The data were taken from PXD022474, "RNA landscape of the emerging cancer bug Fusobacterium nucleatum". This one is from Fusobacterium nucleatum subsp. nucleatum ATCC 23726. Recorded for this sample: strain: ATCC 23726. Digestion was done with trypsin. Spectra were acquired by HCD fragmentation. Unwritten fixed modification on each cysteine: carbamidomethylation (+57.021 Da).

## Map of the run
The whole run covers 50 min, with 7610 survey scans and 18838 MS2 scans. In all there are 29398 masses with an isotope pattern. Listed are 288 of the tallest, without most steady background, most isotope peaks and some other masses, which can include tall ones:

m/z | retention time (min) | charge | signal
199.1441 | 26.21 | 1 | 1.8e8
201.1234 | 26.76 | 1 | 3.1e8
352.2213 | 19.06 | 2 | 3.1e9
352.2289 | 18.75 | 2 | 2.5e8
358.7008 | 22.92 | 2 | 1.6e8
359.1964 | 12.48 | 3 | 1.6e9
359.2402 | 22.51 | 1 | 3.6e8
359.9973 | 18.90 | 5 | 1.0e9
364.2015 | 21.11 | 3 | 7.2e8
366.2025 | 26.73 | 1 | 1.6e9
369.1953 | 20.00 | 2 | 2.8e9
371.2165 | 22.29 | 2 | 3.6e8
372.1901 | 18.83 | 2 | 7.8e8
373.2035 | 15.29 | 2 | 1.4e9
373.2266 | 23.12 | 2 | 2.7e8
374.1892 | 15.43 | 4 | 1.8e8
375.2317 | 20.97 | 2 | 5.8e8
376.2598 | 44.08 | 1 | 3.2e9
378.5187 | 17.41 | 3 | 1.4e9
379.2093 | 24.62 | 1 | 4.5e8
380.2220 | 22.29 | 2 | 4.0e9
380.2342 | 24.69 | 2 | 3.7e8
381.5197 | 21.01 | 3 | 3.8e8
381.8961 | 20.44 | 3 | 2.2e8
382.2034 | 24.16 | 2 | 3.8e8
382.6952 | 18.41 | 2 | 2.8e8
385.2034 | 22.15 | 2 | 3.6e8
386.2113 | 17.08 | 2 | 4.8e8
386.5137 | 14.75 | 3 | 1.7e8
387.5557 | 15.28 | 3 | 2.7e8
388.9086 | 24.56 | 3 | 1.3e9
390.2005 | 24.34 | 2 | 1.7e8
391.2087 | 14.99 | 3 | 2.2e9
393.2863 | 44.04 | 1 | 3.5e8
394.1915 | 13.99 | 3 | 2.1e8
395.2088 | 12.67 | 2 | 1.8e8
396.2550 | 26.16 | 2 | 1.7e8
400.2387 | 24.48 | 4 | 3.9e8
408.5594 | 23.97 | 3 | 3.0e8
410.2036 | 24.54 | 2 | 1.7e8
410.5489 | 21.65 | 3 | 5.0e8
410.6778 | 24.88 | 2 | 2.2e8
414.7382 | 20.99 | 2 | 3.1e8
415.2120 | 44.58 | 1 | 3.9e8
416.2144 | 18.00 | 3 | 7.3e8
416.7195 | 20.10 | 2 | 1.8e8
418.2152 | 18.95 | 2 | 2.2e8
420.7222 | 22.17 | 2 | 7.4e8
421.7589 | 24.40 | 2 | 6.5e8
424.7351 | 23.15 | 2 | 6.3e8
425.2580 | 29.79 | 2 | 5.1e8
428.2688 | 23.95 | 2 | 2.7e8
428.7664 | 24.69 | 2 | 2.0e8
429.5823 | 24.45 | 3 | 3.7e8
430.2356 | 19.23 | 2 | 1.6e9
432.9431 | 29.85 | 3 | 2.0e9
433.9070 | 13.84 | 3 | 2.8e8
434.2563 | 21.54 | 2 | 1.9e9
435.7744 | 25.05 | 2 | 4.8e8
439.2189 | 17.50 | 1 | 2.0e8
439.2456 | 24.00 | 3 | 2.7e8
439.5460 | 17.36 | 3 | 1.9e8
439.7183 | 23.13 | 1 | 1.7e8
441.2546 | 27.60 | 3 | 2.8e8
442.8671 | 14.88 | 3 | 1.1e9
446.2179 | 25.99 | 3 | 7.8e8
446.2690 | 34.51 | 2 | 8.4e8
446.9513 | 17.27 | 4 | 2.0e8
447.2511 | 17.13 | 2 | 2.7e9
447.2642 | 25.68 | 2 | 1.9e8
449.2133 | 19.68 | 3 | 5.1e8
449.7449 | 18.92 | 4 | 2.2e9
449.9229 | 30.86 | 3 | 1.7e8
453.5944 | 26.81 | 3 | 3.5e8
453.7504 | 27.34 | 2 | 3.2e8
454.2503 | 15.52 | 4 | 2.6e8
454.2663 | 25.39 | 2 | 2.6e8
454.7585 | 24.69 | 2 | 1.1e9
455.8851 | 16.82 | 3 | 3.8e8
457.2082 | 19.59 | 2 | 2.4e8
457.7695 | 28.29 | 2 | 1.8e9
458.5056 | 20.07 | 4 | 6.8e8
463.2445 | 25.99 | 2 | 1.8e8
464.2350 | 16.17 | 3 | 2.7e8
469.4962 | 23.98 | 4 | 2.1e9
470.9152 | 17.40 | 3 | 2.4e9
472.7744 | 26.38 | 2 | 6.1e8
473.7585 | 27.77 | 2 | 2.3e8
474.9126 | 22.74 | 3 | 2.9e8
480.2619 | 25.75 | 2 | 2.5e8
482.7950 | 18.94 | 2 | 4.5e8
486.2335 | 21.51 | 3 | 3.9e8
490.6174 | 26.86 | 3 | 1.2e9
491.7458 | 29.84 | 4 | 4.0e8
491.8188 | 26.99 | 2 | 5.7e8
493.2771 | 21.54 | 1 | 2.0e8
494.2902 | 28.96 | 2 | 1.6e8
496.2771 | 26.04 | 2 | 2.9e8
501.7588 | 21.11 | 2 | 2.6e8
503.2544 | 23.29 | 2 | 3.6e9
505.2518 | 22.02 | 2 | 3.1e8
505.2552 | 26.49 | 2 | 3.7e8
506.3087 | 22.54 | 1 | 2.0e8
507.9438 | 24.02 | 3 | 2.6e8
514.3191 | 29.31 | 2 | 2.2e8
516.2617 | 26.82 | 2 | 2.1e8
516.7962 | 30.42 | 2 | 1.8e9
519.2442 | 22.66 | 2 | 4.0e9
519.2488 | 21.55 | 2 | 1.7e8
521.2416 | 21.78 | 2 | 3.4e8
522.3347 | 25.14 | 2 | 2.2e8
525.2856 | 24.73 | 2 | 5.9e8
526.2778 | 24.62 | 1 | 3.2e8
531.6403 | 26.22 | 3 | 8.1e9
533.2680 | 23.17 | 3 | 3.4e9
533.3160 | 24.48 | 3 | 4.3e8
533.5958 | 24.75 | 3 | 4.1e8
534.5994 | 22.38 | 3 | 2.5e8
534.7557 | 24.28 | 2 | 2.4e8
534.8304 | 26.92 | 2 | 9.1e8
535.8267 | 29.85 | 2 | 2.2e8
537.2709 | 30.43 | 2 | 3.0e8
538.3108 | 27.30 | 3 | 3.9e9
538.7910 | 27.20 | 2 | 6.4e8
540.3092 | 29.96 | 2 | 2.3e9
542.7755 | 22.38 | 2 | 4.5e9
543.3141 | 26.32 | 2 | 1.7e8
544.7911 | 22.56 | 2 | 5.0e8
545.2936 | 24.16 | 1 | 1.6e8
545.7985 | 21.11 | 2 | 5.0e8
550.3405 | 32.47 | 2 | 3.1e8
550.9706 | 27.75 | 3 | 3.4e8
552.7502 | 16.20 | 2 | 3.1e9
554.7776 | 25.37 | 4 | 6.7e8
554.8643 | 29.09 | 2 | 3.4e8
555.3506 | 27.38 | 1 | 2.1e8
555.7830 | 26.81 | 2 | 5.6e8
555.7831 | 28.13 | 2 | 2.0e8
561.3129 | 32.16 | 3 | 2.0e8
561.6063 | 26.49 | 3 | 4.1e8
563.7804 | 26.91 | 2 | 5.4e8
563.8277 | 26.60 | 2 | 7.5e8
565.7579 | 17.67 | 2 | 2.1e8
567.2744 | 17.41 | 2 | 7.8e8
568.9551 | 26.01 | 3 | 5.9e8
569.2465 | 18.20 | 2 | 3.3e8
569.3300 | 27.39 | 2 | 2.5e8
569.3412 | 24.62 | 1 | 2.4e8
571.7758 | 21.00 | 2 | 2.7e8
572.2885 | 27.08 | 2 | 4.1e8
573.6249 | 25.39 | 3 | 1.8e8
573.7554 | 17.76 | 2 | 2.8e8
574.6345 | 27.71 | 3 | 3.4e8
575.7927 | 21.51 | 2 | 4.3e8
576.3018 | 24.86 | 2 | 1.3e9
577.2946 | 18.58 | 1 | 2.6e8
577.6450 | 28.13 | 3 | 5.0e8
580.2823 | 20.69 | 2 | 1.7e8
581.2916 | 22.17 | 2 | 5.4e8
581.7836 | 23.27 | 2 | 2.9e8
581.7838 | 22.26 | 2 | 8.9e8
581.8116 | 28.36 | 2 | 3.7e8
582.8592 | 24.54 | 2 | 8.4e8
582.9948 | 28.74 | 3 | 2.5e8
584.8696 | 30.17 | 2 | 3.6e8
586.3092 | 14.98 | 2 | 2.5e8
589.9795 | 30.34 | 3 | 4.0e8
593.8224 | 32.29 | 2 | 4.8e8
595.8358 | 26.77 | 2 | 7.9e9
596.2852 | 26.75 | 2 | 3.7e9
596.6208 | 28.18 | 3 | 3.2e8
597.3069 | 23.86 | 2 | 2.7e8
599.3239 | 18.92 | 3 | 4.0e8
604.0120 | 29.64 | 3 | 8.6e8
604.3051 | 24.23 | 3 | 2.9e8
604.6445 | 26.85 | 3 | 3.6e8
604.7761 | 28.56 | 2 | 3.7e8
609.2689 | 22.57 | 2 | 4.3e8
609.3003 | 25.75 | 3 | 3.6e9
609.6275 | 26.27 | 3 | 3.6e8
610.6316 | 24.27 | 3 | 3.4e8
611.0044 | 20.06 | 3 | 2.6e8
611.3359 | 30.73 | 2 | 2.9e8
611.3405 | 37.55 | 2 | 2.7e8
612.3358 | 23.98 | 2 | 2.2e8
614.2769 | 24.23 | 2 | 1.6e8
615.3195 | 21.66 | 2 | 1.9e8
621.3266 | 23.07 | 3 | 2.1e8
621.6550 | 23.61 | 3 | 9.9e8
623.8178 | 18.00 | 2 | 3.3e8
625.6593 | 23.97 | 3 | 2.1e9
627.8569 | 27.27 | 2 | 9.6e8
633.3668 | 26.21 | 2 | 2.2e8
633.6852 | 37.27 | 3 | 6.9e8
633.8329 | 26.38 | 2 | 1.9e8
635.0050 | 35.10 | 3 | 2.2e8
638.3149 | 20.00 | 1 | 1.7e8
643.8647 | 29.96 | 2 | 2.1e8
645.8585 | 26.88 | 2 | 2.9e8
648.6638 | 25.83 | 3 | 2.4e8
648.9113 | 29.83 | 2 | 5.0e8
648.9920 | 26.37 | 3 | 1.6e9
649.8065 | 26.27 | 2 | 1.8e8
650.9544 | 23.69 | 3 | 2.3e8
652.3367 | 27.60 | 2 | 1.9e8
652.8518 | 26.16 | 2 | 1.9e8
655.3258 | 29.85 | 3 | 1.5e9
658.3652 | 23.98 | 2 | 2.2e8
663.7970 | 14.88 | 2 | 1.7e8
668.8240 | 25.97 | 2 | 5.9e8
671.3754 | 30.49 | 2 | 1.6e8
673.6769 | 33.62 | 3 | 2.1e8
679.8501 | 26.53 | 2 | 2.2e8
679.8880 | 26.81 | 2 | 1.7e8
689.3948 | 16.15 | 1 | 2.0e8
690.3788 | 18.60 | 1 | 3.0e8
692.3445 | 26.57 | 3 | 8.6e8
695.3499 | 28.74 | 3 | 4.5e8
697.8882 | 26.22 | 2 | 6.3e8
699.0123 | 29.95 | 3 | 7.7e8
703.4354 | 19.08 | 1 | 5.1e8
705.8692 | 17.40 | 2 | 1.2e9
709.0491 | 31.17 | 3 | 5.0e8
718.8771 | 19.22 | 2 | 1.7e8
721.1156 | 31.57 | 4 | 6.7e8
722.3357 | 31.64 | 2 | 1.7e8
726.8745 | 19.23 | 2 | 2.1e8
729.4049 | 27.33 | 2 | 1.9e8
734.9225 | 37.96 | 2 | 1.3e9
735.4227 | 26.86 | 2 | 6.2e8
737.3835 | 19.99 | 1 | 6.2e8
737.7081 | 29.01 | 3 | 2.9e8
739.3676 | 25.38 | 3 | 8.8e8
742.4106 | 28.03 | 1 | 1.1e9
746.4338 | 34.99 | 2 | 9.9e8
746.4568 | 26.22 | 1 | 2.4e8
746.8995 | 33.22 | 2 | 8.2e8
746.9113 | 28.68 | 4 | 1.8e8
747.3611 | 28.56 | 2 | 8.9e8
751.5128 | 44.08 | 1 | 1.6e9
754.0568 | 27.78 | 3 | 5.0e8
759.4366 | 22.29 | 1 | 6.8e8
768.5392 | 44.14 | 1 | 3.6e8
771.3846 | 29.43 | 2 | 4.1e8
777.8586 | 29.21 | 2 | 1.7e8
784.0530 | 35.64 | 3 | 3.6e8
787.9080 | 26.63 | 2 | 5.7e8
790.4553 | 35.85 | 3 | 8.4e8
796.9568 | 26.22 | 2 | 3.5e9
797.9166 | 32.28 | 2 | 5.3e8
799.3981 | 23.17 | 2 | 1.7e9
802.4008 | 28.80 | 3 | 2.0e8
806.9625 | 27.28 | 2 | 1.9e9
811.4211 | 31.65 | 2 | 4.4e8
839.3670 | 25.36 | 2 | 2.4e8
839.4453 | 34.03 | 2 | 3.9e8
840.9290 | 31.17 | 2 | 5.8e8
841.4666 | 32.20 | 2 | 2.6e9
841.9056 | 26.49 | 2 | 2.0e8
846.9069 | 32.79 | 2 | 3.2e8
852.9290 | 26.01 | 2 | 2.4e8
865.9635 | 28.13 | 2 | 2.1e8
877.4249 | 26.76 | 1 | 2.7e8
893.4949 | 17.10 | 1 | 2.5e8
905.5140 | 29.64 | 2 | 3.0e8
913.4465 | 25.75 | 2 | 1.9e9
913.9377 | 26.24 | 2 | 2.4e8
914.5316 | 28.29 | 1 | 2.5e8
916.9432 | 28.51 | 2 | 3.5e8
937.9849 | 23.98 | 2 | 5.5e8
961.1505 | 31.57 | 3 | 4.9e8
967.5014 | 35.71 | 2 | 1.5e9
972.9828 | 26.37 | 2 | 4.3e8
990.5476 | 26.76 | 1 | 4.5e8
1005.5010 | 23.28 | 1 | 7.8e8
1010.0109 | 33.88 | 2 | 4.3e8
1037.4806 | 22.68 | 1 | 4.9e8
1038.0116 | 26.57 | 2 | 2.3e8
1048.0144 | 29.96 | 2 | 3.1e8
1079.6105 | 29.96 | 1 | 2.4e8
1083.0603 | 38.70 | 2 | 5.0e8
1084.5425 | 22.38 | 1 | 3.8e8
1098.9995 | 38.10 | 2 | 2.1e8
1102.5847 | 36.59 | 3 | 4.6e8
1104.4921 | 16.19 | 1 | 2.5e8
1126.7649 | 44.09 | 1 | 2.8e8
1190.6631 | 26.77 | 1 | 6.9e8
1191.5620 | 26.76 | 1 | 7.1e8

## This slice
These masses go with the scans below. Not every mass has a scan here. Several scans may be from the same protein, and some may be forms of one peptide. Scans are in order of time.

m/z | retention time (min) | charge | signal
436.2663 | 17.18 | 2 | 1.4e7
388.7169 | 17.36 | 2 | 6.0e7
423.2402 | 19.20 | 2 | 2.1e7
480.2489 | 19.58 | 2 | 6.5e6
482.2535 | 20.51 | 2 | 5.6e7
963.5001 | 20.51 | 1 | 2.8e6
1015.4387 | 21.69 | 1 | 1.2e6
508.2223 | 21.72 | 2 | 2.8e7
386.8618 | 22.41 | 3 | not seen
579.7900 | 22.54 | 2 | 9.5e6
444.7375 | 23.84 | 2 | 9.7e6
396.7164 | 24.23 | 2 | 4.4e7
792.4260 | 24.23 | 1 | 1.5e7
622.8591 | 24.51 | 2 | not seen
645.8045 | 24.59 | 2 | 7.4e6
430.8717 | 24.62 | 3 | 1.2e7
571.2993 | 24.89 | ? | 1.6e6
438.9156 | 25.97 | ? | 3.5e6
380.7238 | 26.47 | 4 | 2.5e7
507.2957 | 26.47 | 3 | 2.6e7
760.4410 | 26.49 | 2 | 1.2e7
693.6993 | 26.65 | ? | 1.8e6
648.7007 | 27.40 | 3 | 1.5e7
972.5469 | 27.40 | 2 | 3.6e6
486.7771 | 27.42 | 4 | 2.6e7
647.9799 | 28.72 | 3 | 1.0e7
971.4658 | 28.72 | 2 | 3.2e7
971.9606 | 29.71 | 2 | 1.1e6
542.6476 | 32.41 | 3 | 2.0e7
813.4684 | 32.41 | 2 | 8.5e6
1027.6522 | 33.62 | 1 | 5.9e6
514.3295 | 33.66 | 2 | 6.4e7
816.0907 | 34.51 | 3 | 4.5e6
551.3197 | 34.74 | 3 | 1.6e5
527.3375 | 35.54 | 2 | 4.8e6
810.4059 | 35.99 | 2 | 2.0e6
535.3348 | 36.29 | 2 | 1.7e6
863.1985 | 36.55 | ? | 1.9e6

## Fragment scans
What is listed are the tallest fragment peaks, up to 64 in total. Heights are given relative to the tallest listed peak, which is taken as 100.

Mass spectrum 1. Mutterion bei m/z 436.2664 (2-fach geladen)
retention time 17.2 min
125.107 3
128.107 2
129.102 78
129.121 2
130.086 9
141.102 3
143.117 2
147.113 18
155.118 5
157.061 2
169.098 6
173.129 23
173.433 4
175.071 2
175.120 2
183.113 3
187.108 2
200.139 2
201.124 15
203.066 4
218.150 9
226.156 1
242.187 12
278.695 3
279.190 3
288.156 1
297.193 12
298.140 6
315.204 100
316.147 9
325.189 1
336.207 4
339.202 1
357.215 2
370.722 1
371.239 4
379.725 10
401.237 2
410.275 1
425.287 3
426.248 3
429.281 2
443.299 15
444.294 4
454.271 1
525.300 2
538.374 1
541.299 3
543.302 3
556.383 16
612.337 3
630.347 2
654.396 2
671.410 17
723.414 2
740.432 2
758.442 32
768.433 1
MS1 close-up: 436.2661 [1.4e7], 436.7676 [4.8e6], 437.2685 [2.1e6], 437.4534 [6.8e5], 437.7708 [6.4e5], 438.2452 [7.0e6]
Likeliest peptide: LSDLKPAK (firm)
Source protein: UDP-N-acetylglucosamine 1-carboxyvinyltransferase (murA, Q8RIQ1)
Peak annotations:
129.102: y1-H2O
130.086: y1-NH3
141.102: int(PA-CO)
147.113: y1
169.098: int(PA)
173.129: a2
175.071: int(SD-CO)
183.113: b2-H2O
200.139: y2-H2O
201.124: b2
203.066: int(SD)
218.150: y2
226.156: int(KP)
242.187: int(LK)
278.695: y5 2+
288.156: a3
297.193: y3-H2O
298.140: b3-H2O
315.204: y3
316.147: b3
336.207: y6 2+
357.215: int(DLK)
370.722: y7-H2O 2+
379.725: y7 2+
410.275: int(LKPA)
425.287: y4-H2O
443.299: y4
454.271: int(DLKP)
556.383: y5
671.410: y6
740.432: y7-H2O
758.442: y7

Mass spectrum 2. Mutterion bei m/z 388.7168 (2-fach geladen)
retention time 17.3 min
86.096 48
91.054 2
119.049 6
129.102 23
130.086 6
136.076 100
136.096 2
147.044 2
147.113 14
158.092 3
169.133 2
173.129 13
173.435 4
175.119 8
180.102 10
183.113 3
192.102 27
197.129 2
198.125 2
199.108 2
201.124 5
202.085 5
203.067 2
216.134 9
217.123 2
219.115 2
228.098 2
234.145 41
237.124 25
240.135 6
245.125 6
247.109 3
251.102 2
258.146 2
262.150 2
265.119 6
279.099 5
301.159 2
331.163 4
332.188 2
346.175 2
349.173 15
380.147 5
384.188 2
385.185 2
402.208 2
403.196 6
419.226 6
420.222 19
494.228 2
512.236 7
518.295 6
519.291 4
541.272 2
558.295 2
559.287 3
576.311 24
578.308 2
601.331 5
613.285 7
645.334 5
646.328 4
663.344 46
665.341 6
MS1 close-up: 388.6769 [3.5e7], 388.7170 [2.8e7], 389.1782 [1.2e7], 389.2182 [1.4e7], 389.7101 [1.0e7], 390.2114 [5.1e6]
Likeliest peptide: ISGVGTSR (firm)
Source protein: UDP-N-acetylglucosamine 1-carboxyvinyltransferase (murA, Q8RIQ1)
Peak annotations:
86.096: imm(L/I)
158.092: y1-NH3
173.129: a2
175.119: y1
183.113: b2-H2O
201.124: b2
240.135: b3-H2O
245.125: y2-NH3
258.146: b3
262.150: y2
346.175: y3-NH3
402.208: y4-H2O
403.196: y4-NH3
420.222: y4
519.291: y5
559.287: y6-NH3
576.311: y6
645.334: y7-H2O
663.344: y7

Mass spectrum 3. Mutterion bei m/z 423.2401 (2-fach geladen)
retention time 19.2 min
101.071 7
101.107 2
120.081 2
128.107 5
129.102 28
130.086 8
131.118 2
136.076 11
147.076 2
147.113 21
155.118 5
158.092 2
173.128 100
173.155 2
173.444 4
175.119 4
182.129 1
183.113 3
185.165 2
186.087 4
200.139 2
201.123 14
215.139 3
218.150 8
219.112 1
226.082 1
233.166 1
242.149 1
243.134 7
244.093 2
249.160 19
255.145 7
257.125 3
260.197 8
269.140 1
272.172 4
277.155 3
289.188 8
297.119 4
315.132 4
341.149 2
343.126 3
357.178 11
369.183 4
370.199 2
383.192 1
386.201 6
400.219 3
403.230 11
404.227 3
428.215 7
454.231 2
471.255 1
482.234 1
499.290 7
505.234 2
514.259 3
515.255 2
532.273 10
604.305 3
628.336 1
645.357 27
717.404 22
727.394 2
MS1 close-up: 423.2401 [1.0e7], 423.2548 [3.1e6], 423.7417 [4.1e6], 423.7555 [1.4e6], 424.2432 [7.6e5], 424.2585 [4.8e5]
Likeliest peptide: TVLENAAK (firm)
Source protein: UDP-N-acetylglucosamine 1-carboxyvinyltransferase (murA, Q8RIQ1)
Peak annotations:
101.107: imm(K)
129.102: y1-H2O
130.086: y1-NH3
147.113: y1
158.092: int(NA-CO)
173.128: a2
183.113: b2-H2O
186.087: int(NA)
200.139: y2-H2O
201.123: b2
215.139: int(LE-CO)
218.150: y2
226.082: int(EN-H2O)
243.134: int(LE)
244.093: int(EN)
257.125: int(NAA)
289.188: y3
297.119: int(ENA-H2O)
315.132: int(ENA)
357.178: int(LEN)
386.201: y4-NH3
403.230: y4
428.215: int(LENA)
514.259: y5-H2O
532.273: y5
628.336: b6
645.357: y6
727.394: y7-NH3

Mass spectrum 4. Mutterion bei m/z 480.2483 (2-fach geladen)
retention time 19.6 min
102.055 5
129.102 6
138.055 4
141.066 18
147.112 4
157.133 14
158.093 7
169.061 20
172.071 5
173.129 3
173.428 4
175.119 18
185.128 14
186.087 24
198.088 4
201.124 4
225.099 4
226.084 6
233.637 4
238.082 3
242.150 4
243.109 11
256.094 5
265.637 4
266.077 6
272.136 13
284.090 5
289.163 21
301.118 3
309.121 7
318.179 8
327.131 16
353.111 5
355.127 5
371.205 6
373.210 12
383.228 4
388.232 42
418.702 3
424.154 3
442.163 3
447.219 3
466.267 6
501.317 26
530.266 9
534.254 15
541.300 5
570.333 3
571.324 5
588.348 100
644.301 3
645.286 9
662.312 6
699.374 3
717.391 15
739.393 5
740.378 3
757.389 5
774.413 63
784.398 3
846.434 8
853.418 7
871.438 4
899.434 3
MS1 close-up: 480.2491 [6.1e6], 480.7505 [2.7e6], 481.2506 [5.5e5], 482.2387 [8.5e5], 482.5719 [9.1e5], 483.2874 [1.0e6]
Likeliest peptide: ANGESLVNR (firm)
Source protein: UDP-N-acetylglucosamine 1-carboxyvinyltransferase (murA, Q8RIQ1)
Peak annotations:
102.055: imm(E)
158.093: a2
169.061: b2-NH3
172.071: int(NG)
173.129: int(SL-CO)
175.119: y1
186.087: b2
201.124: int(SL)
225.099: b3-H2O
226.084: b3-NH3
243.109: b3
272.136: y2-NH3
289.163: y2
355.127: b4-NH3
371.205: y3-NH3
388.232: y3
442.163: b5-NH3
501.317: y4
570.333: y5-H2O
571.324: y5-NH3
588.348: y5
699.374: y6-H2O
717.391: y6
757.389: y7-NH3
774.413: y7
871.438: y8-NH3

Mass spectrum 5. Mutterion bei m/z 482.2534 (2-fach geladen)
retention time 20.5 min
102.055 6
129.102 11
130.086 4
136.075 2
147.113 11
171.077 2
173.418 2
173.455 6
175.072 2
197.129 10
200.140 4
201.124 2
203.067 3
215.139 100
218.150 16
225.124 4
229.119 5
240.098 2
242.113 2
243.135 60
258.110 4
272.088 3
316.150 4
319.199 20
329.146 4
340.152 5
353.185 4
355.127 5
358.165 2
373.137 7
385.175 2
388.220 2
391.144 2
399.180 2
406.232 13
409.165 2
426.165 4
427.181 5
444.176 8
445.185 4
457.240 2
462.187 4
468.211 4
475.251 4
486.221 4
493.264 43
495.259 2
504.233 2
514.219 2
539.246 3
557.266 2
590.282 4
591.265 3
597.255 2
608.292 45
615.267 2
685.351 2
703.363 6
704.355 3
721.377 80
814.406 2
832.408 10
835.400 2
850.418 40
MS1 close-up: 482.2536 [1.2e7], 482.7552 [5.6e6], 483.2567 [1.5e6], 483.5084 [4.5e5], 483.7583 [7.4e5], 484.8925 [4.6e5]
Likeliest peptide: IEIDSSTAK (firm)
Source protein: UDP-N-acetylglucosamine 1-carboxyvinyltransferase (murA, Q8RIQ1)
Peak annotations:
102.055: imm(E)
129.102: y1-H2O
130.086: y1-NH3
147.113: y1
175.072: int(SS)
200.140: y2-H2O
201.124: y2-NH3
203.067: int(DS)
215.139: a2
218.150: y2
225.124: b2-H2O
229.119: int(ID)
243.135: b2
316.150: int(IDS)
319.199: y3
340.152: int(EID-H2O)
358.165: int(EID)
388.220: y4-H2O
406.232: y4
475.251: y5-H2O
493.264: y5
590.282: y6-H2O
591.265: y6-NH3
608.292: y6
703.363: y7-H2O
704.355: y7-NH3
721.377: y7
832.408: y8-H2O
850.418: y8

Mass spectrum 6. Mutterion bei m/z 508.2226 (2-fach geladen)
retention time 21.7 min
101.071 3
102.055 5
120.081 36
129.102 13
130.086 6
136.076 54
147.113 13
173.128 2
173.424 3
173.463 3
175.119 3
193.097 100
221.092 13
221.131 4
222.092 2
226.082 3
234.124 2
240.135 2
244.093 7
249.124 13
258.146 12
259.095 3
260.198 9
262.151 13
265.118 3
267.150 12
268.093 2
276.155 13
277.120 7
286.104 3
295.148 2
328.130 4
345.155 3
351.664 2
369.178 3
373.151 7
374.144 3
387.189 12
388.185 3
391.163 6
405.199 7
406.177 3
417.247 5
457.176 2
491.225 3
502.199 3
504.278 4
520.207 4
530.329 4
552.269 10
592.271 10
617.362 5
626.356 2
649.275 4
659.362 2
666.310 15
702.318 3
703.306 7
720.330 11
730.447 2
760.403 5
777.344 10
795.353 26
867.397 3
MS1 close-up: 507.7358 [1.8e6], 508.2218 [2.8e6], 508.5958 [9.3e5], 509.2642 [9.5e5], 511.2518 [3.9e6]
Likeliest peptide: GYENFEEK (firm)
Source protein: UDP-N-acetylglucosamine 1-carboxyvinyltransferase (murA, Q8RIQ1)
Peak annotations:
102.055: imm(E)
120.081: imm(F)
129.102: y1-H2O
130.086: y1-NH3
136.076: imm(Y)
147.113: y1
193.097: a2
221.092: b2
226.082: int(EN-H2O)
244.093: int(EN)
249.124: int(FE-CO)
258.146: y2-H2O
276.155: y2
277.120: int(FE)
373.151: int(ENF-H2O)
387.189: y3-H2O
391.163: int(ENF)
405.199: y3
520.207: int(ENFE)
552.269: y4
666.310: y5
777.344: y6-H2O
795.353: y6

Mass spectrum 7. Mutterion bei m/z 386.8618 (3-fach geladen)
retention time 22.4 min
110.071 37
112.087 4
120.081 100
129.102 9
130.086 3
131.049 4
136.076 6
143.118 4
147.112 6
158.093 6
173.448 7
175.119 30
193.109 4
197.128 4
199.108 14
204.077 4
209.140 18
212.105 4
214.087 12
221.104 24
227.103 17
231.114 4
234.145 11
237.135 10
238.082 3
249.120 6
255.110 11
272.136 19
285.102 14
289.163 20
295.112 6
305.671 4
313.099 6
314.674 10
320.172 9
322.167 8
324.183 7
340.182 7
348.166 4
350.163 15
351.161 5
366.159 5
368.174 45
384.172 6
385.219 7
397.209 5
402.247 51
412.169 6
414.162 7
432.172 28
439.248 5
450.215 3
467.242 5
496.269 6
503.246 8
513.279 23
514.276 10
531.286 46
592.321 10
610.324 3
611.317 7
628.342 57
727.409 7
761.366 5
Likeliest peptide: FM(+15.99)HVPELNR (firm)
Source protein: UDP-N-acetylglucosamine 1-carboxyvinyltransferase (murA, Q8RIQ1)
Peak annotations:
110.071: imm(H)
112.087: imm(R-NH3)
120.081: imm(F)
158.093: y1-NH3
175.119: y1
197.128: int(VP)
199.108: int(PE-CO)
209.140: int(HV-CO)
227.103: int(PE)
231.114: b2-CH4SO
237.135: int(HV)
272.136: y2-NH3
285.102: int(M(+15.99)H)
289.163: y2
295.112: b2
305.671: y5-H2O 2+
314.674: y5 2+
368.174: b3-CH4SO
384.172: int(M(+15.99)HV)
385.219: y3-NH3
402.247: y3
414.162: b3-H2O
432.172: b3
467.242: b4-CH4SO
513.279: y4-H2O
531.286: y4
611.317: y5-NH3
628.342: y5
727.409: y6

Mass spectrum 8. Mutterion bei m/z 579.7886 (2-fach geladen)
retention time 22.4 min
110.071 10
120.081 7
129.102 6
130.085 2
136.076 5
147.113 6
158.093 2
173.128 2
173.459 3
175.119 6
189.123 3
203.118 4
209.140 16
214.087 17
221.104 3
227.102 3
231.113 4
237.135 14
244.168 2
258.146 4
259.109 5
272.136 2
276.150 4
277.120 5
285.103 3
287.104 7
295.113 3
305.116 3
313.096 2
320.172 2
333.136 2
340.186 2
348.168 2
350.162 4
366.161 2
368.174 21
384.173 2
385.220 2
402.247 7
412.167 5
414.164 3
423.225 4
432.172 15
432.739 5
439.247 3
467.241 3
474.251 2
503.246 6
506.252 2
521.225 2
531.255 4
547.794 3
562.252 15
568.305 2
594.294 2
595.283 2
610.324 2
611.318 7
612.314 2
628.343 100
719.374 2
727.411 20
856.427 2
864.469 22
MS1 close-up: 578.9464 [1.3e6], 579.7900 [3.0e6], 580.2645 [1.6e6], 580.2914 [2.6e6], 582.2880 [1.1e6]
The same neutral mass as scan 7, in a different charge state and at about the same time. The peaks in common include that scan's b2, b3, y1, y3, y5 and y6.
Likeliest peptide: FM(+15.99)HVPELNR (firm)
Source protein: UDP-N-acetylglucosamine 1-carboxyvinyltransferase (murA, Q8RIQ1)
Peak annotations:
110.071: imm(H)
120.081: imm(F)
158.093: y1-NH3
175.119: y1
209.140: int(HV-CO)
227.102: int(PE)
231.113: b2-CH4SO
237.135: int(HV)
272.136: y2-NH3
285.103: int(M(+15.99)H)
295.113: b2
340.186: int(PEL)
368.174: b3-CH4SO
384.173: int(M(+15.99)HV)
385.220: y3-NH3
402.247: y3
414.164: b3-H2O
432.172: b3
432.739: y7 2+
467.241: b4-CH4SO
506.252: y8 2+
547.794: precursor-CH4SO 2+
611.318: y5-NH3
628.343: y5
727.411: y6
864.469: y7

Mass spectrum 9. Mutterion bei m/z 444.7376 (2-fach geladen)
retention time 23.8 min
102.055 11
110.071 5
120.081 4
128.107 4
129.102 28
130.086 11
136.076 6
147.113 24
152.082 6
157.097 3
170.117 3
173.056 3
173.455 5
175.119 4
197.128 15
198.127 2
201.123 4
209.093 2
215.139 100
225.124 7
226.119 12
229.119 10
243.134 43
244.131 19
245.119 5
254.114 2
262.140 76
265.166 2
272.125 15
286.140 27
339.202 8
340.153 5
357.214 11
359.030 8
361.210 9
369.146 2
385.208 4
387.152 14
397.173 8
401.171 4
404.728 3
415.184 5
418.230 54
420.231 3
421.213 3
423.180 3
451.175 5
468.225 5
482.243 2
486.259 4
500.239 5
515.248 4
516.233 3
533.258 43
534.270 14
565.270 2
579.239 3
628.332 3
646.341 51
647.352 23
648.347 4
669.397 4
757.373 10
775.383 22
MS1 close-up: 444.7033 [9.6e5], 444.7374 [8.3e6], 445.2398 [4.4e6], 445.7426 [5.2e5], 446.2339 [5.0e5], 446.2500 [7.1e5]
Likeliest peptide: LEIDGVDK (tentative); or IEIDGVDK (tentative)
Source protein: UDP-N-acetylglucosamine 1-carboxyvinyltransferase (murA, Q8RIQ1)
Peak annotations for the leading candidate:
102.055: imm(E)
129.102: y1-H2O
130.086: y1-NH3
147.113: y1
157.097: int(GV)
173.056: int(DG)
201.123: int(ID-CO)
215.139: a2
225.124: b2-H2O
229.119: int(ID)
243.134: b2
244.131: y2-H2O
262.140: y2
272.125: int(DGV)
286.140: int(IDG)
361.210: y3
385.208: int(IDGV)
387.152: int(DGVD)
415.184: int(EIDG)
418.230: y4
515.248: y5-H2O
516.233: y5-NH3
533.258: y5
628.332: y6-H2O
646.341: y6
757.373: y7-H2O
775.383: y7

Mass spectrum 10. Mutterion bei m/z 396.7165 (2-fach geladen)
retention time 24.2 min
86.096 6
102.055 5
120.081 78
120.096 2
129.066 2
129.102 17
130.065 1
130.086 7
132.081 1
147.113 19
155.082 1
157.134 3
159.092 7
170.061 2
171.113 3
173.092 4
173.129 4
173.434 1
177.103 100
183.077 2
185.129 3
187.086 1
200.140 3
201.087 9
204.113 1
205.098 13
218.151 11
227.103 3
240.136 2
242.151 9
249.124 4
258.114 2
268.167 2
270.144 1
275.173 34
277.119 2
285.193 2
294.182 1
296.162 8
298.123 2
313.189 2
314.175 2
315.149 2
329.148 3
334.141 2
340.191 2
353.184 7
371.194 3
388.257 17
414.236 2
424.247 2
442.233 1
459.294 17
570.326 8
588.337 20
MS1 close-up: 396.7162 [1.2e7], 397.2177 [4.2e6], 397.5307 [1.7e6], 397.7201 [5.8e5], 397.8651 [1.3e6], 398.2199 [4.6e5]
Likeliest peptide: GFEALGAK (firm)
Source protein: UDP-N-acetylglucosamine 1-carboxyvinyltransferase (murA, Q8RIQ1)
Peak annotations:
86.096: imm(L/I)
102.055: imm(E)
120.081: imm(F)
129.066: int(GA)
129.102: y1-H2O
130.086: y1-NH3
147.113: y1
157.134: int(AL-CO)
171.113: int(LG)
173.092: int(EA-CO)
177.103: a2
183.077: int(EA-H2O)
185.129: int(AL)
187.086: b2-H2O
200.140: y2-H2O
201.087: int(EA)
205.098: b2
218.151: y2
242.151: int(ALG)
249.124: int(FE-CO)
275.173: y3
277.119: int(FE)
313.189: int(ALGA)
334.141: b3
371.194: int(EALG)
388.257: y4
459.294: y5
570.326: y6-H2O
588.337: y6

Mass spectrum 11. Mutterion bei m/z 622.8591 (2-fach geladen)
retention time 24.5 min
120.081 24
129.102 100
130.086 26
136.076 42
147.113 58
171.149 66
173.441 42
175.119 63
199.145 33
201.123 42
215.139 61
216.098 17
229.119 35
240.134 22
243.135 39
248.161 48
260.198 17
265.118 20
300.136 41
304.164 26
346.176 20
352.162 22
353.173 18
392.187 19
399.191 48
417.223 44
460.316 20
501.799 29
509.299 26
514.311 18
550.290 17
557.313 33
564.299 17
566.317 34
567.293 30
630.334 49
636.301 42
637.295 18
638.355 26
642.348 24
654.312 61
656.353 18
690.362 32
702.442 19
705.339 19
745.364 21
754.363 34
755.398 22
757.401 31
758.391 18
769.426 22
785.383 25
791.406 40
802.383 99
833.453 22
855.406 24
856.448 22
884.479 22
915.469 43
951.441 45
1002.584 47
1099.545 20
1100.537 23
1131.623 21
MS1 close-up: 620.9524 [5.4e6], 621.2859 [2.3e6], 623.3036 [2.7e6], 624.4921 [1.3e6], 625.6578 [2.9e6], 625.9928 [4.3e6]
Likeliest peptide: IEGDKLEVLTK (firm)
Source protein: UDP-N-acetylglucosamine 1-carboxyvinyltransferase (murA, Q8RIQ1)
Peak annotations:
129.102: y1-H2O
130.086: y1-NH3
147.113: y1
215.139: a2
243.135: b2
248.161: y2
460.316: y4
501.799: y9 2+
557.313: y10-H2O 2+
566.317: y10 2+
638.355: b6-H2O
656.353: b6
702.442: y6
884.479: b8
1002.584: y9
1131.623: y10

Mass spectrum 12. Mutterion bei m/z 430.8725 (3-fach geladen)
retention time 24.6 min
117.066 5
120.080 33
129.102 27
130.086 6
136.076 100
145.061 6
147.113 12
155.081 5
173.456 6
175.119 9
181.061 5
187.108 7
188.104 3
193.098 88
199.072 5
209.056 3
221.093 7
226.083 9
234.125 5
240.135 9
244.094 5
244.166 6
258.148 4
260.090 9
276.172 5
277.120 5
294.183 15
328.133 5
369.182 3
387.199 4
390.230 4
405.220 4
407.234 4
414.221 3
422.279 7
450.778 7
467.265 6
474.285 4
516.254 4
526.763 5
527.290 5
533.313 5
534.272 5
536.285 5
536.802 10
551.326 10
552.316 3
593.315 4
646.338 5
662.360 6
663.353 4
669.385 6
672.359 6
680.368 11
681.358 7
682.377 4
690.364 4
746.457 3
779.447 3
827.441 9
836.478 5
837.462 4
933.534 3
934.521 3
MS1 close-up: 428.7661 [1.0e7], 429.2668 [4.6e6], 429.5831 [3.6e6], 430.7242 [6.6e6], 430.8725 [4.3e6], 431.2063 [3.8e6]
Compared with scan 6, this peptide measures about 275.17 Da heavier. The peaks in common include that scan's b2 and y1. Moved by the same mass: that scan's y2 to 551.326 (y4 here), y3 to 680.368 (y5 here), y4 to 827.441 (y6 here).
Likeliest peptide: GYENFEEKFK (firm)
Source protein: UDP-N-acetylglucosamine 1-carboxyvinyltransferase (murA, Q8RIQ1)
Peak annotations:
120.080: imm(F)
129.102: y1-H2O
130.086: y1-NH3
136.076: imm(Y)
147.113: y1
193.098: a2
221.093: b2
226.083: int(EN-H2O)
240.135: int(EK-H2O)
244.094: int(EN)
258.148: int(EK)
276.172: y2-H2O
277.120: int(FE)
294.183: y2
405.220: y6-H2O 2+
414.221: y6 2+
422.279: y3
526.763: y8-H2O 2+
533.313: y4-H2O
551.326: y4
662.360: y5-H2O
680.368: y5
827.441: y6
Likely interfering peptide: SGDVPGPFKYPK (3+), giving b2 145.061, y2 244.166, b3 260.090, y3 407.234, y6 779.447, y7 836.478

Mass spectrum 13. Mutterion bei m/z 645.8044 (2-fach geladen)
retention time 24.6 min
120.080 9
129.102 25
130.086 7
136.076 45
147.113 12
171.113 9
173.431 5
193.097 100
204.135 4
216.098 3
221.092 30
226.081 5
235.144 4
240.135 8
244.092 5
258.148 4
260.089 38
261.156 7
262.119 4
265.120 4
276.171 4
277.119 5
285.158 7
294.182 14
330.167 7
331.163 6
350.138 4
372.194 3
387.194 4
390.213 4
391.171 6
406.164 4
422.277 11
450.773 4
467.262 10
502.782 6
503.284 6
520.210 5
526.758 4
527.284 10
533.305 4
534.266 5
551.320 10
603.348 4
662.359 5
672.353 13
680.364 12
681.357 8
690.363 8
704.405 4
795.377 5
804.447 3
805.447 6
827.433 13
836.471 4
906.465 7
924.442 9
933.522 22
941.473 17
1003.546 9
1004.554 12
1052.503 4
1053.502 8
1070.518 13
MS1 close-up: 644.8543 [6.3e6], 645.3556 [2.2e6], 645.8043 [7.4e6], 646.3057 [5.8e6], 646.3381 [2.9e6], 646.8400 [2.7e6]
The same neutral mass as scan 12, in a different charge state and at about the same time. The peaks in common include scan 12's b2, y1, y2, y3, y4, y5 and y6.
Likeliest peptide: GYENFEEKFK (firm)
Source protein: UDP-N-acetylglucosamine 1-carboxyvinyltransferase (murA, Q8RIQ1)
Peak annotations:
120.080: imm(F)
129.102: y1-H2O
130.086: y1-NH3
136.076: imm(Y)
147.113: y1
193.097: a2
216.098: int(EN-CO)
221.092: b2
226.081: int(EN-H2O)
240.135: int(EK-H2O)
244.092: int(EN)
258.148: int(EK)
262.119: int(NF)
276.171: y2-H2O
277.119: int(FE)
294.182: y2
350.138: b3
406.164: int(FEE)
422.277: y3
526.758: y8-H2O 2+
533.305: y4-H2O
551.320: y4
662.359: y5-H2O
680.364: y5
827.433: y6
924.442: y7-NH3
941.473: y7
1052.503: y8-H2O
1070.518: y8

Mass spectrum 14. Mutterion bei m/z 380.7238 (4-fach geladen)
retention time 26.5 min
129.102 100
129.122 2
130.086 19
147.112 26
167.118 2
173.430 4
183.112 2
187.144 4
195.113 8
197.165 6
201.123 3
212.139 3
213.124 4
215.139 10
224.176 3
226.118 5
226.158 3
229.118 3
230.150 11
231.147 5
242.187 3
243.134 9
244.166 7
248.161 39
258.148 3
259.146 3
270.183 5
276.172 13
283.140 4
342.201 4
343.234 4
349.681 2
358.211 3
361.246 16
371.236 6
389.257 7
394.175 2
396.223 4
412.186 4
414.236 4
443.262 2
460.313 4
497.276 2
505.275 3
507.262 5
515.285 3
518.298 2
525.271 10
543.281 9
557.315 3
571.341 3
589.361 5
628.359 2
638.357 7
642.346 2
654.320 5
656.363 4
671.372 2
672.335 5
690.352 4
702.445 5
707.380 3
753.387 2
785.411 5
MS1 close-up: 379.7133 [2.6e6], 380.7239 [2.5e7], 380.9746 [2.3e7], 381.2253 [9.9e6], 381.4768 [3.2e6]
Against scan 11, the neutral mass is about 275.16 Da heavier. Recurring here: scan 11's y1, y2, y4 and y6. Moved by the same mass: scan 11's b2 to 518.298 (b4 here).
Likeliest peptide: FKIEGDKLEVLTK (firm)
Source protein: UDP-N-acetylglucosamine 1-carboxyvinyltransferase (murA, Q8RIQ1)
Peak annotations:
129.102: y1-H2O
130.086: y1-NH3
147.112: y1
230.150: y2-H2O
248.161: y2
259.146: b2-NH3
276.172: b2
342.201: int(LEV)
343.234: y3-H2O
361.246: y3
389.257: b3
414.236: int(GDKL)
460.313: y4
518.298: b4
557.315: b5-H2O
571.341: y5-H2O
589.361: y5
628.359: b11-NH3 2+
672.335: b6-H2O
690.352: b6
702.445: y6

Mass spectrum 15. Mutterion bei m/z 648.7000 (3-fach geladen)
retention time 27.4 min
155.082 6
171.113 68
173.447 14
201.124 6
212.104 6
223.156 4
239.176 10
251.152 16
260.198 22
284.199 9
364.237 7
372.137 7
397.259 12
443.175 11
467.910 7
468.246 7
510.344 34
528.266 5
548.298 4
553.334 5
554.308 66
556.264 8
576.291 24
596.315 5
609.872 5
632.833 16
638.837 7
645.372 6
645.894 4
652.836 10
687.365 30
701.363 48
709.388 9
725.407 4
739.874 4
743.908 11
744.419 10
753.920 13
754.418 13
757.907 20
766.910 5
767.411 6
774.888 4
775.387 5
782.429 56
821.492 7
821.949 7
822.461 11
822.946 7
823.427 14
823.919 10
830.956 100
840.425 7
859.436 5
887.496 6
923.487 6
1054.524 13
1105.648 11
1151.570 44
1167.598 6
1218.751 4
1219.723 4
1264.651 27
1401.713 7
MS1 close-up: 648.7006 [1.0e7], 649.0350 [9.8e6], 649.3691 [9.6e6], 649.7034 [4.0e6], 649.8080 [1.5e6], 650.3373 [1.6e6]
Likeliest peptide: VALPGGCAIGARPVDLHLK (firm)
Source protein: UDP-N-acetylglucosamine 1-carboxyvinyltransferase (murA, Q8RIQ1)
Peak annotations:
171.113: b2
212.104: int(PGG)
260.198: y2
284.199: b3
364.237: int(LHL)
372.137: int(PGGC)
397.259: y3
443.175: int(PGGCA)
510.344: y4
553.334: y10 2+
554.308: y16 3+
609.872: y11 2+
725.407: y13 2+
753.920: y14 2+
754.418: y14 2+ 13C
782.429: y15 2+
821.492: y7
821.949: y16-H2O 2+
830.956: y16 2+
887.496: y17 2+
1105.648: y10
1218.751: y11

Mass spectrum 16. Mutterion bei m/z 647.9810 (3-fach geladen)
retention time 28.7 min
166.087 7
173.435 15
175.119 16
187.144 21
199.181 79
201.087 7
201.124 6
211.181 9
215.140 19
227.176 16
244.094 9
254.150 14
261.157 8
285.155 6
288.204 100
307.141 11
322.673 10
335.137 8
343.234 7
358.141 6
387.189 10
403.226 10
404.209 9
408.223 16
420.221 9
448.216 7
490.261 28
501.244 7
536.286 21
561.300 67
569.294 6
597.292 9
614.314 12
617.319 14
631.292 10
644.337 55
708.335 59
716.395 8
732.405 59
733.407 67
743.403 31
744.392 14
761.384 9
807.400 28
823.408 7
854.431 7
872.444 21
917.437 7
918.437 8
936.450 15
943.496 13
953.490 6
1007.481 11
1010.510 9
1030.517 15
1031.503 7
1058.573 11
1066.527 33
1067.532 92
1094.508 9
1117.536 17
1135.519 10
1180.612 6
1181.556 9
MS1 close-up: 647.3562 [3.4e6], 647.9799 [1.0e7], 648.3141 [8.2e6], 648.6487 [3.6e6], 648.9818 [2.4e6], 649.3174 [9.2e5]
Likeliest peptide: ITGVENFSSAEVM(+15.99)ASDLR (firm)
Source protein: UDP-N-acetylglucosamine 1-carboxyvinyltransferase (murA, Q8RIQ1)
Peak annotations:
175.119: y1
187.144: a2
215.140: b2
254.150: b3-H2O
288.204: y2
387.189: int(TGVE)
403.226: y3
404.209: y7 2+
490.261: y4
561.300: y5
597.292: b6-NH3
614.314: b6
644.337: y6-CH4SO
708.335: y6
743.403: y7-CH4SO
761.384: b7
807.400: y7
872.444: y8-CH4SO
917.437: b9-H2O
936.450: y8
1007.481: y9
1030.517: y10-CH4SO
1094.508: y10
1135.519: b11
1181.556: y11
Likely interfering peptide: IIGGGYPVGAFGGK (2+), giving b2 227.176, y3 261.157, y4 408.223, y6 536.286, y8 732.405, y12 1066.527

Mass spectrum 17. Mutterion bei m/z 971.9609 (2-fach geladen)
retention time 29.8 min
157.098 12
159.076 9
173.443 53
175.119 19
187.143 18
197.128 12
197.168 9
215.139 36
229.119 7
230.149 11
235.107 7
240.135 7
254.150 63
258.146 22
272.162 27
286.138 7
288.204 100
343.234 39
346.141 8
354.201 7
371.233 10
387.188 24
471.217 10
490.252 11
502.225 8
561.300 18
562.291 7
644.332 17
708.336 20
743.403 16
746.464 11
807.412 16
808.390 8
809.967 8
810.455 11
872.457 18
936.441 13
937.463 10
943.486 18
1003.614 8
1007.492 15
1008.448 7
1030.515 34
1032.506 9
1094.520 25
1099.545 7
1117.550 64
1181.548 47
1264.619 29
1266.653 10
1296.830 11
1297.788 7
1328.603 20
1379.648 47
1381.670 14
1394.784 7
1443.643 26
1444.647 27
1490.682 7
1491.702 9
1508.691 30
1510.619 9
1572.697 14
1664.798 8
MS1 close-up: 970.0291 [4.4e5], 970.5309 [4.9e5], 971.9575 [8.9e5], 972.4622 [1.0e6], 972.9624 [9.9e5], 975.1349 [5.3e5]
Compared with scan 16, this peptide measures about 0.99 Da heavier. The peaks in common include that scan's y2, y4, y5, y6, y7, y9, y10 and y11.
Likeliest peptide: ITGVEN(+0.98)FSSAEVM(+15.99)ASDLR (firm)
Source protein: UDP-N-acetylglucosamine 1-carboxyvinyltransferase (murA, Q8RIQ1)
Peak annotations:
157.098: int(GV)
159.076: int(TG)
175.119: y1
187.143: a2
197.128: b2-H2O
215.139: b2
229.119: int(VE)
235.107: int(FS)
240.135: int(TGV-H2O)
254.150: b3-H2O
258.146: int(TGV)
272.162: b3
286.138: int(GVE)
288.204: y2
343.234: a4
371.233: b4
387.188: int(TGVE)
490.252: y4
561.300: y5
708.336: y6
743.403: y7-CH4SO
807.412: y7
936.441: b9
943.486: y9-CH4SO
1007.492: y9
1030.515: y10-CH4SO
1094.520: y10
1117.550: y11-CH4SO
1181.548: y11
1264.619: y12-CH4SO
1328.603: y12
1379.648: y13-CH4SO
1443.643: y13
1444.647: y13 13C
1508.691: y14-CH4SO
1572.697: y14

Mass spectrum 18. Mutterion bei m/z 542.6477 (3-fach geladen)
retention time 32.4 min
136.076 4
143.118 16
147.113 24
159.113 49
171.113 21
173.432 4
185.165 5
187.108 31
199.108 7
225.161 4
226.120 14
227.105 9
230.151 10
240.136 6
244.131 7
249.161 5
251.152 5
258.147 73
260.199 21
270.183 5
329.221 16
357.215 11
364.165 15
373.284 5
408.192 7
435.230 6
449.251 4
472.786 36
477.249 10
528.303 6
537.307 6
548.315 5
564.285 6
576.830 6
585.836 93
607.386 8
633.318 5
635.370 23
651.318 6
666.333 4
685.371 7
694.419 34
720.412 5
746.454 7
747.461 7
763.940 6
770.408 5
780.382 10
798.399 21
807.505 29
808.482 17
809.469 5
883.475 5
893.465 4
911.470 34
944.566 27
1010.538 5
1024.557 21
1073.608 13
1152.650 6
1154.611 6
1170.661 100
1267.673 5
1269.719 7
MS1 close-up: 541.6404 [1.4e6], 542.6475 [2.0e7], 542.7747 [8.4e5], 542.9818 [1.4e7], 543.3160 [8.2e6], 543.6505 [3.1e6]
Likeliest peptide: VSGIVPEHLSSFLLK (firm)
Source protein: UDP-N-acetylglucosamine 1-carboxyvinyltransferase (murA, Q8RIQ1)
Peak annotations:
143.118: int(GI-CO)
147.113: y1
159.113: a2
171.113: int(GI)
187.108: b2
199.108: int(PE-CO)
226.120: b3-H2O
227.105: int(PE)
240.136: int(SGI-H2O)
244.131: b3
251.152: int(HL)
258.147: int(SGI)
260.199: y2
270.183: int(GIV)
329.221: a4
357.215: b4
364.165: int(PEH)
373.284: y3
435.230: int(LSSF)
472.786: y8 2+
477.249: int(PEHL)
528.303: y9-H2O 2+
537.307: y9 2+
564.285: int(PEHLS)
576.830: y10-H2O 2+
585.836: y10 2+
607.386: y5
635.370: y11 2+
651.318: int(PEHLSS)
694.419: y6
763.940: y14 2+
807.505: y7
944.566: y8
1073.608: y9
1152.650: y10-H2O
1170.661: y10
1269.719: y11

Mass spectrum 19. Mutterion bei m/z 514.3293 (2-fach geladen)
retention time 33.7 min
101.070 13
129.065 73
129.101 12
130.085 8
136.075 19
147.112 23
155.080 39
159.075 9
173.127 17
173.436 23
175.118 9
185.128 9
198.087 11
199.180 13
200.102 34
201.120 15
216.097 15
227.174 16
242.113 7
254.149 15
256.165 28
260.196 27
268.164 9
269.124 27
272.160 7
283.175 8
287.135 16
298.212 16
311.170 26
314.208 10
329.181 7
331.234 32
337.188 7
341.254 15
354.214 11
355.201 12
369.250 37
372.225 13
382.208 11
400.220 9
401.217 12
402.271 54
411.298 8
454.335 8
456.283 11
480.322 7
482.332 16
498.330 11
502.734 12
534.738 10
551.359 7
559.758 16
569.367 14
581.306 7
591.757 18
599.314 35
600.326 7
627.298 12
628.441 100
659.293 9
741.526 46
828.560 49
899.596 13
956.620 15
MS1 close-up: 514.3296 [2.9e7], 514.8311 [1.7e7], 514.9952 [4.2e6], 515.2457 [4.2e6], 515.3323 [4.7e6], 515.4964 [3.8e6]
Likeliest peptide: AGASLILAALK (firm)
Source protein: UDP-N-acetylglucosamine 1-carboxyvinyltransferase (murA, Q8RIQ1)
Peak annotations:
101.070: a2
129.065: b2
129.101: y1-H2O
130.085: y1-NH3
147.112: y1
159.075: int(AS)
185.128: int(LA)
198.087: int(GAS-H2O)
199.180: int(LI-CO)
200.102: b3
216.097: int(GAS)
227.174: int(LI)
254.149: int(ASL-H2O)
256.165: int(LAA)
260.196: y2
269.124: b4-H2O
272.160: int(ASL)
287.135: b4
298.212: int(ILA)
314.208: y3-NH3
329.181: int(GASL)
331.234: y3
369.250: int(ILAA)
372.225: a5
382.208: b5-H2O
400.220: b5
402.271: y4
411.298: int(LILA)
498.330: y5-NH3
628.441: y6
741.526: y7
828.560: y8
899.596: y9
956.620: y10

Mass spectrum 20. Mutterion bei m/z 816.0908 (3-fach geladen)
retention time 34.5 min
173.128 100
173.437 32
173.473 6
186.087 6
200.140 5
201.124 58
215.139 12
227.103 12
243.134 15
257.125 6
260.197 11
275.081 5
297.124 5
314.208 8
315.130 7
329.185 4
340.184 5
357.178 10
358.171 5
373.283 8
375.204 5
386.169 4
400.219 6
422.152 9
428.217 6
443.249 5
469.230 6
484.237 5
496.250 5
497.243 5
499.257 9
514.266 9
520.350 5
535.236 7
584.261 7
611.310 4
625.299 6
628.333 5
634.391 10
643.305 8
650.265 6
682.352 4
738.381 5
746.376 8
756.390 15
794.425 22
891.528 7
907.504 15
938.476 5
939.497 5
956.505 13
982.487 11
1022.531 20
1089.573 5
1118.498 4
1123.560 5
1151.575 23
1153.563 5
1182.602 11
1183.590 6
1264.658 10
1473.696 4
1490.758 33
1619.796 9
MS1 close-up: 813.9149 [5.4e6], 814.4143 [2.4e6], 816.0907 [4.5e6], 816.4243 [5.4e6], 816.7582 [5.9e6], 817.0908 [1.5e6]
Likeliest peptide: TVLENAAKEPEIEDLCNFLIK (firm)
Source protein: UDP-N-acetylglucosamine 1-carboxyvinyltransferase (murA, Q8RIQ1)
Peak annotations:
173.128: a2
186.087: int(NA)
200.140: int(AK)
201.124: b2
215.139: int(LE-CO)
227.103: int(EP)
243.134: int(LE)
257.125: int(NAA)
260.197: y2
275.081: int(CN)
314.208: b3
315.130: int(ENA)
329.185: int(AKE)
340.184: int(PEI)
357.178: int(LEN)
373.283: y3
375.204: int(NFL)
386.169: int(ENAA)
400.219: int(AAKE)
422.152: int(CNF)
428.217: int(LENA)
443.249: b4
469.230: int(EPEI)
484.237: int(KEPE)
520.350: y4
535.236: int(LCNF)
584.261: int(PEIED)
611.310: b6-NH3
628.333: b6
634.391: y5
794.425: y6
907.504: y7
956.505: b9
1022.531: y8
1123.560: y19 2+
1151.575: y9
1182.602: b11
1264.658: y10
1490.758: y12
1619.796: y13

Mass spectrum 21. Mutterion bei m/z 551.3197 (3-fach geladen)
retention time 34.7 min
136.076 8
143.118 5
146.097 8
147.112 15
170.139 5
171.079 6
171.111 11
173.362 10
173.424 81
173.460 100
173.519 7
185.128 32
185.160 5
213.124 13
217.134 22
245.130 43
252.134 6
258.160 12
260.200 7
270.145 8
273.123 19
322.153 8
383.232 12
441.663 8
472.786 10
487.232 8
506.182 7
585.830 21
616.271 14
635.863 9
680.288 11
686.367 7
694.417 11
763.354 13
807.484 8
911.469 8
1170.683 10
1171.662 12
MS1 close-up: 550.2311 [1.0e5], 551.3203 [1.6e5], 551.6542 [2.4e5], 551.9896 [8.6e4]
Relative to scan 18, the neutral mass is about 26.02 Da heavier. The peaks in common include that scan's y1, y2, y6, y8 2+ and y10 2+. Moved by the same mass: scan 18's b2 to 213.124, b3 to 270.145, b4 to 383.232.
Likeliest peptide: (+26.02)-VSGIVPEHLSSFLLK (good)
Source protein: UDP-N-acetylglucosamine 1-carboxyvinyltransferase (murA, Q8RIQ1)
Peak annotations:
147.112: y1
185.128: a2
213.124: b2
252.134: b3-H2O
260.200: y2
270.145: b3
383.232: b4
472.786: y8 2+
585.830: y10 2+
694.417: y6
807.484: y7

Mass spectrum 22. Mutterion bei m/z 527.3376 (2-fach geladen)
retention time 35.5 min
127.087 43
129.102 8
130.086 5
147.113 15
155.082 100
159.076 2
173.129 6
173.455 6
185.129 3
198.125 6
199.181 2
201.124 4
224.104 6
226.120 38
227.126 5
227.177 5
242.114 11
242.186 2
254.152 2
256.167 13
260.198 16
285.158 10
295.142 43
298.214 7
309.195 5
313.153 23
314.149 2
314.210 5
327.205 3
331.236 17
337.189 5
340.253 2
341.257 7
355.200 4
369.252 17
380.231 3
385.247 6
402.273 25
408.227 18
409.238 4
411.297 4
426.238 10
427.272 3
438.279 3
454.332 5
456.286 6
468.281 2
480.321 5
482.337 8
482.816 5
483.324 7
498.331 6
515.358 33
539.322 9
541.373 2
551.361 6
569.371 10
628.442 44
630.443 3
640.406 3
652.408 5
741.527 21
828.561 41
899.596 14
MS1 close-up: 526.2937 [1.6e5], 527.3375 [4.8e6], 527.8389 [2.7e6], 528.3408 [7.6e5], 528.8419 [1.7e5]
Against scan 19, the neutral mass is about 26.02 Da heavier. The peaks in common include scan 19's y1, y2, y3, y4, y6, y7, y8 and y9. Moved by the same mass: scan 19's b2 to 155.082, b3 to 226.120, b4 to 313.153, b5 to 426.238.
Likeliest peptide: (+26.02)-AGASLILAALK (good)
Source protein: UDP-N-acetylglucosamine 1-carboxyvinyltransferase (murA, Q8RIQ1)
Peak annotations:
127.087: a2
129.102: y1-H2O
130.086: y1-NH3
147.113: y1
155.082: b2
159.076: int(AS)
173.129: int(SL-CO)
185.129: int(LA)
198.125: a3
199.181: int(LI-CO)
201.124: int(SL)
226.120: b3
227.177: int(LI)
242.186: y2-H2O
256.167: int(LAA)
260.198: y2
285.158: a4
295.142: b4-H2O
298.214: int(ILA)
313.153: b4
314.210: y3-NH3
331.236: y3
369.252: int(ILAA)
385.247: y4-NH3
402.273: y4
408.227: b5-H2O
411.297: int(LILA)
426.238: b5
498.331: y5-NH3
515.358: y5
539.322: b6
628.442: y6
652.408: b7
741.527: y7
828.561: y8
899.596: y9

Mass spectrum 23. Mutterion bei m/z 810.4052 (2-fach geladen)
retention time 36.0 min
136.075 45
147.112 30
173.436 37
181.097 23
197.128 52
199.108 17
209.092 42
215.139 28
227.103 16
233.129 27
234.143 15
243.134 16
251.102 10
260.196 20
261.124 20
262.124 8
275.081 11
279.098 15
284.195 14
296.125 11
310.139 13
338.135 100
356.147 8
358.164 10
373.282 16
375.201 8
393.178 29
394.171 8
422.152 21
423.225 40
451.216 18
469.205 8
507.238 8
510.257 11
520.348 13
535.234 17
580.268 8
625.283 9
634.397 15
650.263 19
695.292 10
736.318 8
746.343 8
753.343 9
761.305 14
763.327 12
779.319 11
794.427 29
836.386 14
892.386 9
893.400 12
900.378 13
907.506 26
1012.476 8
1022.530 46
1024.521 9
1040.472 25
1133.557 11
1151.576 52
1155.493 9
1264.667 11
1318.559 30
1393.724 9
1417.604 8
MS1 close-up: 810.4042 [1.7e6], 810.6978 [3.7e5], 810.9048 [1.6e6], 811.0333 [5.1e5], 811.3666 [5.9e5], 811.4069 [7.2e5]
Relative to scan 20, the neutral mass is about 826.45 Da lighter. Shared peaks include that scan's y3, y4, y5, y6, y7, y8, y9 and y10. Shifted by that mass: scan 20's b11 to 356.147 (b3 here).
Likeliest peptide: EPEIEDLCNFLIK (firm)
Source protein: UDP-N-acetylglucosamine 1-carboxyvinyltransferase (murA, Q8RIQ1)
Peak annotations:
147.112: y1
199.108: a2
209.092: b2-H2O
215.139: int(EI-CO)
227.103: b2
243.134: int(EI)
260.196: y2
275.081: int(CN)
338.135: b3-H2O
356.147: b3
358.164: int(IED)
373.282: y3
375.201: int(NFL)
422.152: int(CNF)
451.216: b4-H2O
520.348: y4
535.234: int(LCNF)
580.268: b5-H2O
634.397: y5
695.292: b6-H2O
794.427: y6
907.506: y7
1022.530: y8
1133.557: y9-H2O
1151.576: y9
1264.667: y10
1393.724: y11

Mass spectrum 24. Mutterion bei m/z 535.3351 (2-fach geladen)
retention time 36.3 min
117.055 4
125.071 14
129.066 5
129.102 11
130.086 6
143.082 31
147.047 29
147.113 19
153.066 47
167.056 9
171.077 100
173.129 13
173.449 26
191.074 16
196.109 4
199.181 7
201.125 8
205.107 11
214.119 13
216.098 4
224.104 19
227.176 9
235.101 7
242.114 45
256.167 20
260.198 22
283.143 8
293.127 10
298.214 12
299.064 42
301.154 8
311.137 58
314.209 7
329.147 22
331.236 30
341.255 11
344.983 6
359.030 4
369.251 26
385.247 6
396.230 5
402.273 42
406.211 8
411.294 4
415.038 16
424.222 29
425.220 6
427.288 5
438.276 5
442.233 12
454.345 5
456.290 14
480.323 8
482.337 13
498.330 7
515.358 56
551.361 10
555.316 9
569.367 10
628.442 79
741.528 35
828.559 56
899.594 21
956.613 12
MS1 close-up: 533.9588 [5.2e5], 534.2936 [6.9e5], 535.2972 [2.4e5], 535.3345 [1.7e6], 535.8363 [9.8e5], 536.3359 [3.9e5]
Relative to scan 19, the neutral mass is about 42.01 Da heavier. Recurring here: that scan's y2, y3, y4, y6, y7, y8, y9 and y10. Shifted by that mass: that scan's b2 to 171.077, b3 to 242.114, b4 to 329.147, b5 to 442.233.
Likeliest peptide: (+42.01)-AGASLILAALK (good)
Source protein: UDP-N-acetylglucosamine 1-carboxyvinyltransferase (murA, Q8RIQ1)
Peak annotations:
129.066: int(GA)
129.102: y1-H2O
130.086: y1-NH3
143.082: a2
147.113: y1
153.066: b2-H2O
171.077: b2
173.129: int(SL-CO)
199.181: int(LI-CO)
201.125: int(SL)
214.119: a3
216.098: int(GAS)
224.104: b3-H2O
227.176: int(LI)
242.114: b3
256.167: int(LAA)
260.198: y2
298.214: int(ILA)
301.154: a4
311.137: b4-H2O
314.209: y3-NH3
329.147: b4
331.236: y3
369.251: int(ILAA)
385.247: y4-NH3
402.273: y4
424.222: b5-H2O
442.233: b5
498.330: y5-NH3
515.358: y5
555.316: b6
628.442: y6
741.528: y7
828.559: y8
899.594: y9
956.613: y10

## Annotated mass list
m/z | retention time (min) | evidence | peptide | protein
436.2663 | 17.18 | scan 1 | LSDLKPAK | murA
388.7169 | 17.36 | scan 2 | ISGVGTSR | murA
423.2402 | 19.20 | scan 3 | TVLENAAK | murA
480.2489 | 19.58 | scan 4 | ANGESLVNR | murA
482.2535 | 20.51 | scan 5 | IEIDSSTAK | murA
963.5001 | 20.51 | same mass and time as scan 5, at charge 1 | IEIDSSTAK | murA
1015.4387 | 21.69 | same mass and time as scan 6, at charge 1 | GYENFEEK | murA
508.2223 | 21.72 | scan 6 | GYENFEEK | murA
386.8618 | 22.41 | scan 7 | FM(+15.99)HVPELNR | murA
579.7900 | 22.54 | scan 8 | FM(+15.99)HVPELNR | murA
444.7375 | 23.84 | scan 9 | LEIDGVDK (I or L uncertain) | murA
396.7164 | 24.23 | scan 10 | GFEALGAK | murA
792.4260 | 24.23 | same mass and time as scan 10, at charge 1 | GFEALGAK | murA
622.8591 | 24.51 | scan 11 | IEGDKLEVLTK | murA
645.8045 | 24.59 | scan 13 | GYENFEEKFK | murA
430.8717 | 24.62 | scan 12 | GYENFEEKFK | murA
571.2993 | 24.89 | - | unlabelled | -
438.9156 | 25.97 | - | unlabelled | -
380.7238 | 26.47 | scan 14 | FKIEGDKLEVLTK | murA
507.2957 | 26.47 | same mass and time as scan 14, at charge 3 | FKIEGDKLEVLTK | murA
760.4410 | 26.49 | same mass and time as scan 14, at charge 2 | FKIEGDKLEVLTK | murA
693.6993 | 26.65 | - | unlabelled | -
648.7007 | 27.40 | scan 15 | VALPGGCAIGARPVDLHLK | murA
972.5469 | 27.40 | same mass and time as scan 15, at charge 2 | VALPGGCAIGARPVDLHLK | murA
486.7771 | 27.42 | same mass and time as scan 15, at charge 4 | VALPGGCAIGARPVDLHLK | murA
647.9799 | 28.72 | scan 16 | ITGVENFSSAEVM(+15.99)ASDLR | murA
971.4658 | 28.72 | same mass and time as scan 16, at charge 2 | ITGVENFSSAEVM(+15.99)ASDLR | murA
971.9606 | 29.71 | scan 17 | ITGVEN(+0.98)FSSAEVM(+15.99)ASDLR | murA
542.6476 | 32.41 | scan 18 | VSGIVPEHLSSFLLK | murA
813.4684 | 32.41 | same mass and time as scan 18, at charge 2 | VSGIVPEHLSSFLLK | murA
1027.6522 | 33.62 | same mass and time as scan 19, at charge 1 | AGASLILAALK | murA
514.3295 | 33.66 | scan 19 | AGASLILAALK | murA
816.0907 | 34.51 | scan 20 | TVLENAAKEPEIEDLCNFLIK | murA
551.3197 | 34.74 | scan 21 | (+26.02)-VSGIVPEHLSSFLLK | murA
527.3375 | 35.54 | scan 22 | (+26.02)-AGASLILAALK | murA
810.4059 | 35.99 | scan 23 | EPEIEDLCNFLIK | murA
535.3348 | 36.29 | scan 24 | (+42.01)-AGASLILAALK | murA
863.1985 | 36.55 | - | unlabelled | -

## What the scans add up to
- Scans 1, 2, 3, 4, 5, 6, 7, 8, 9, 10, 11, 12, 13, 14, 15, 16, 17, 18, 19, 20, 21, 22, 23 and 24: 18 peptides of UDP-N-acetylglucosamine 1-carboxyvinyltransferase (murA, Q8RIQ1). These scans cover residues 112-138, 183-203, 208-223, 254-268, 276-296, 335-343, 348-394 and 401-410 of its 423 residues.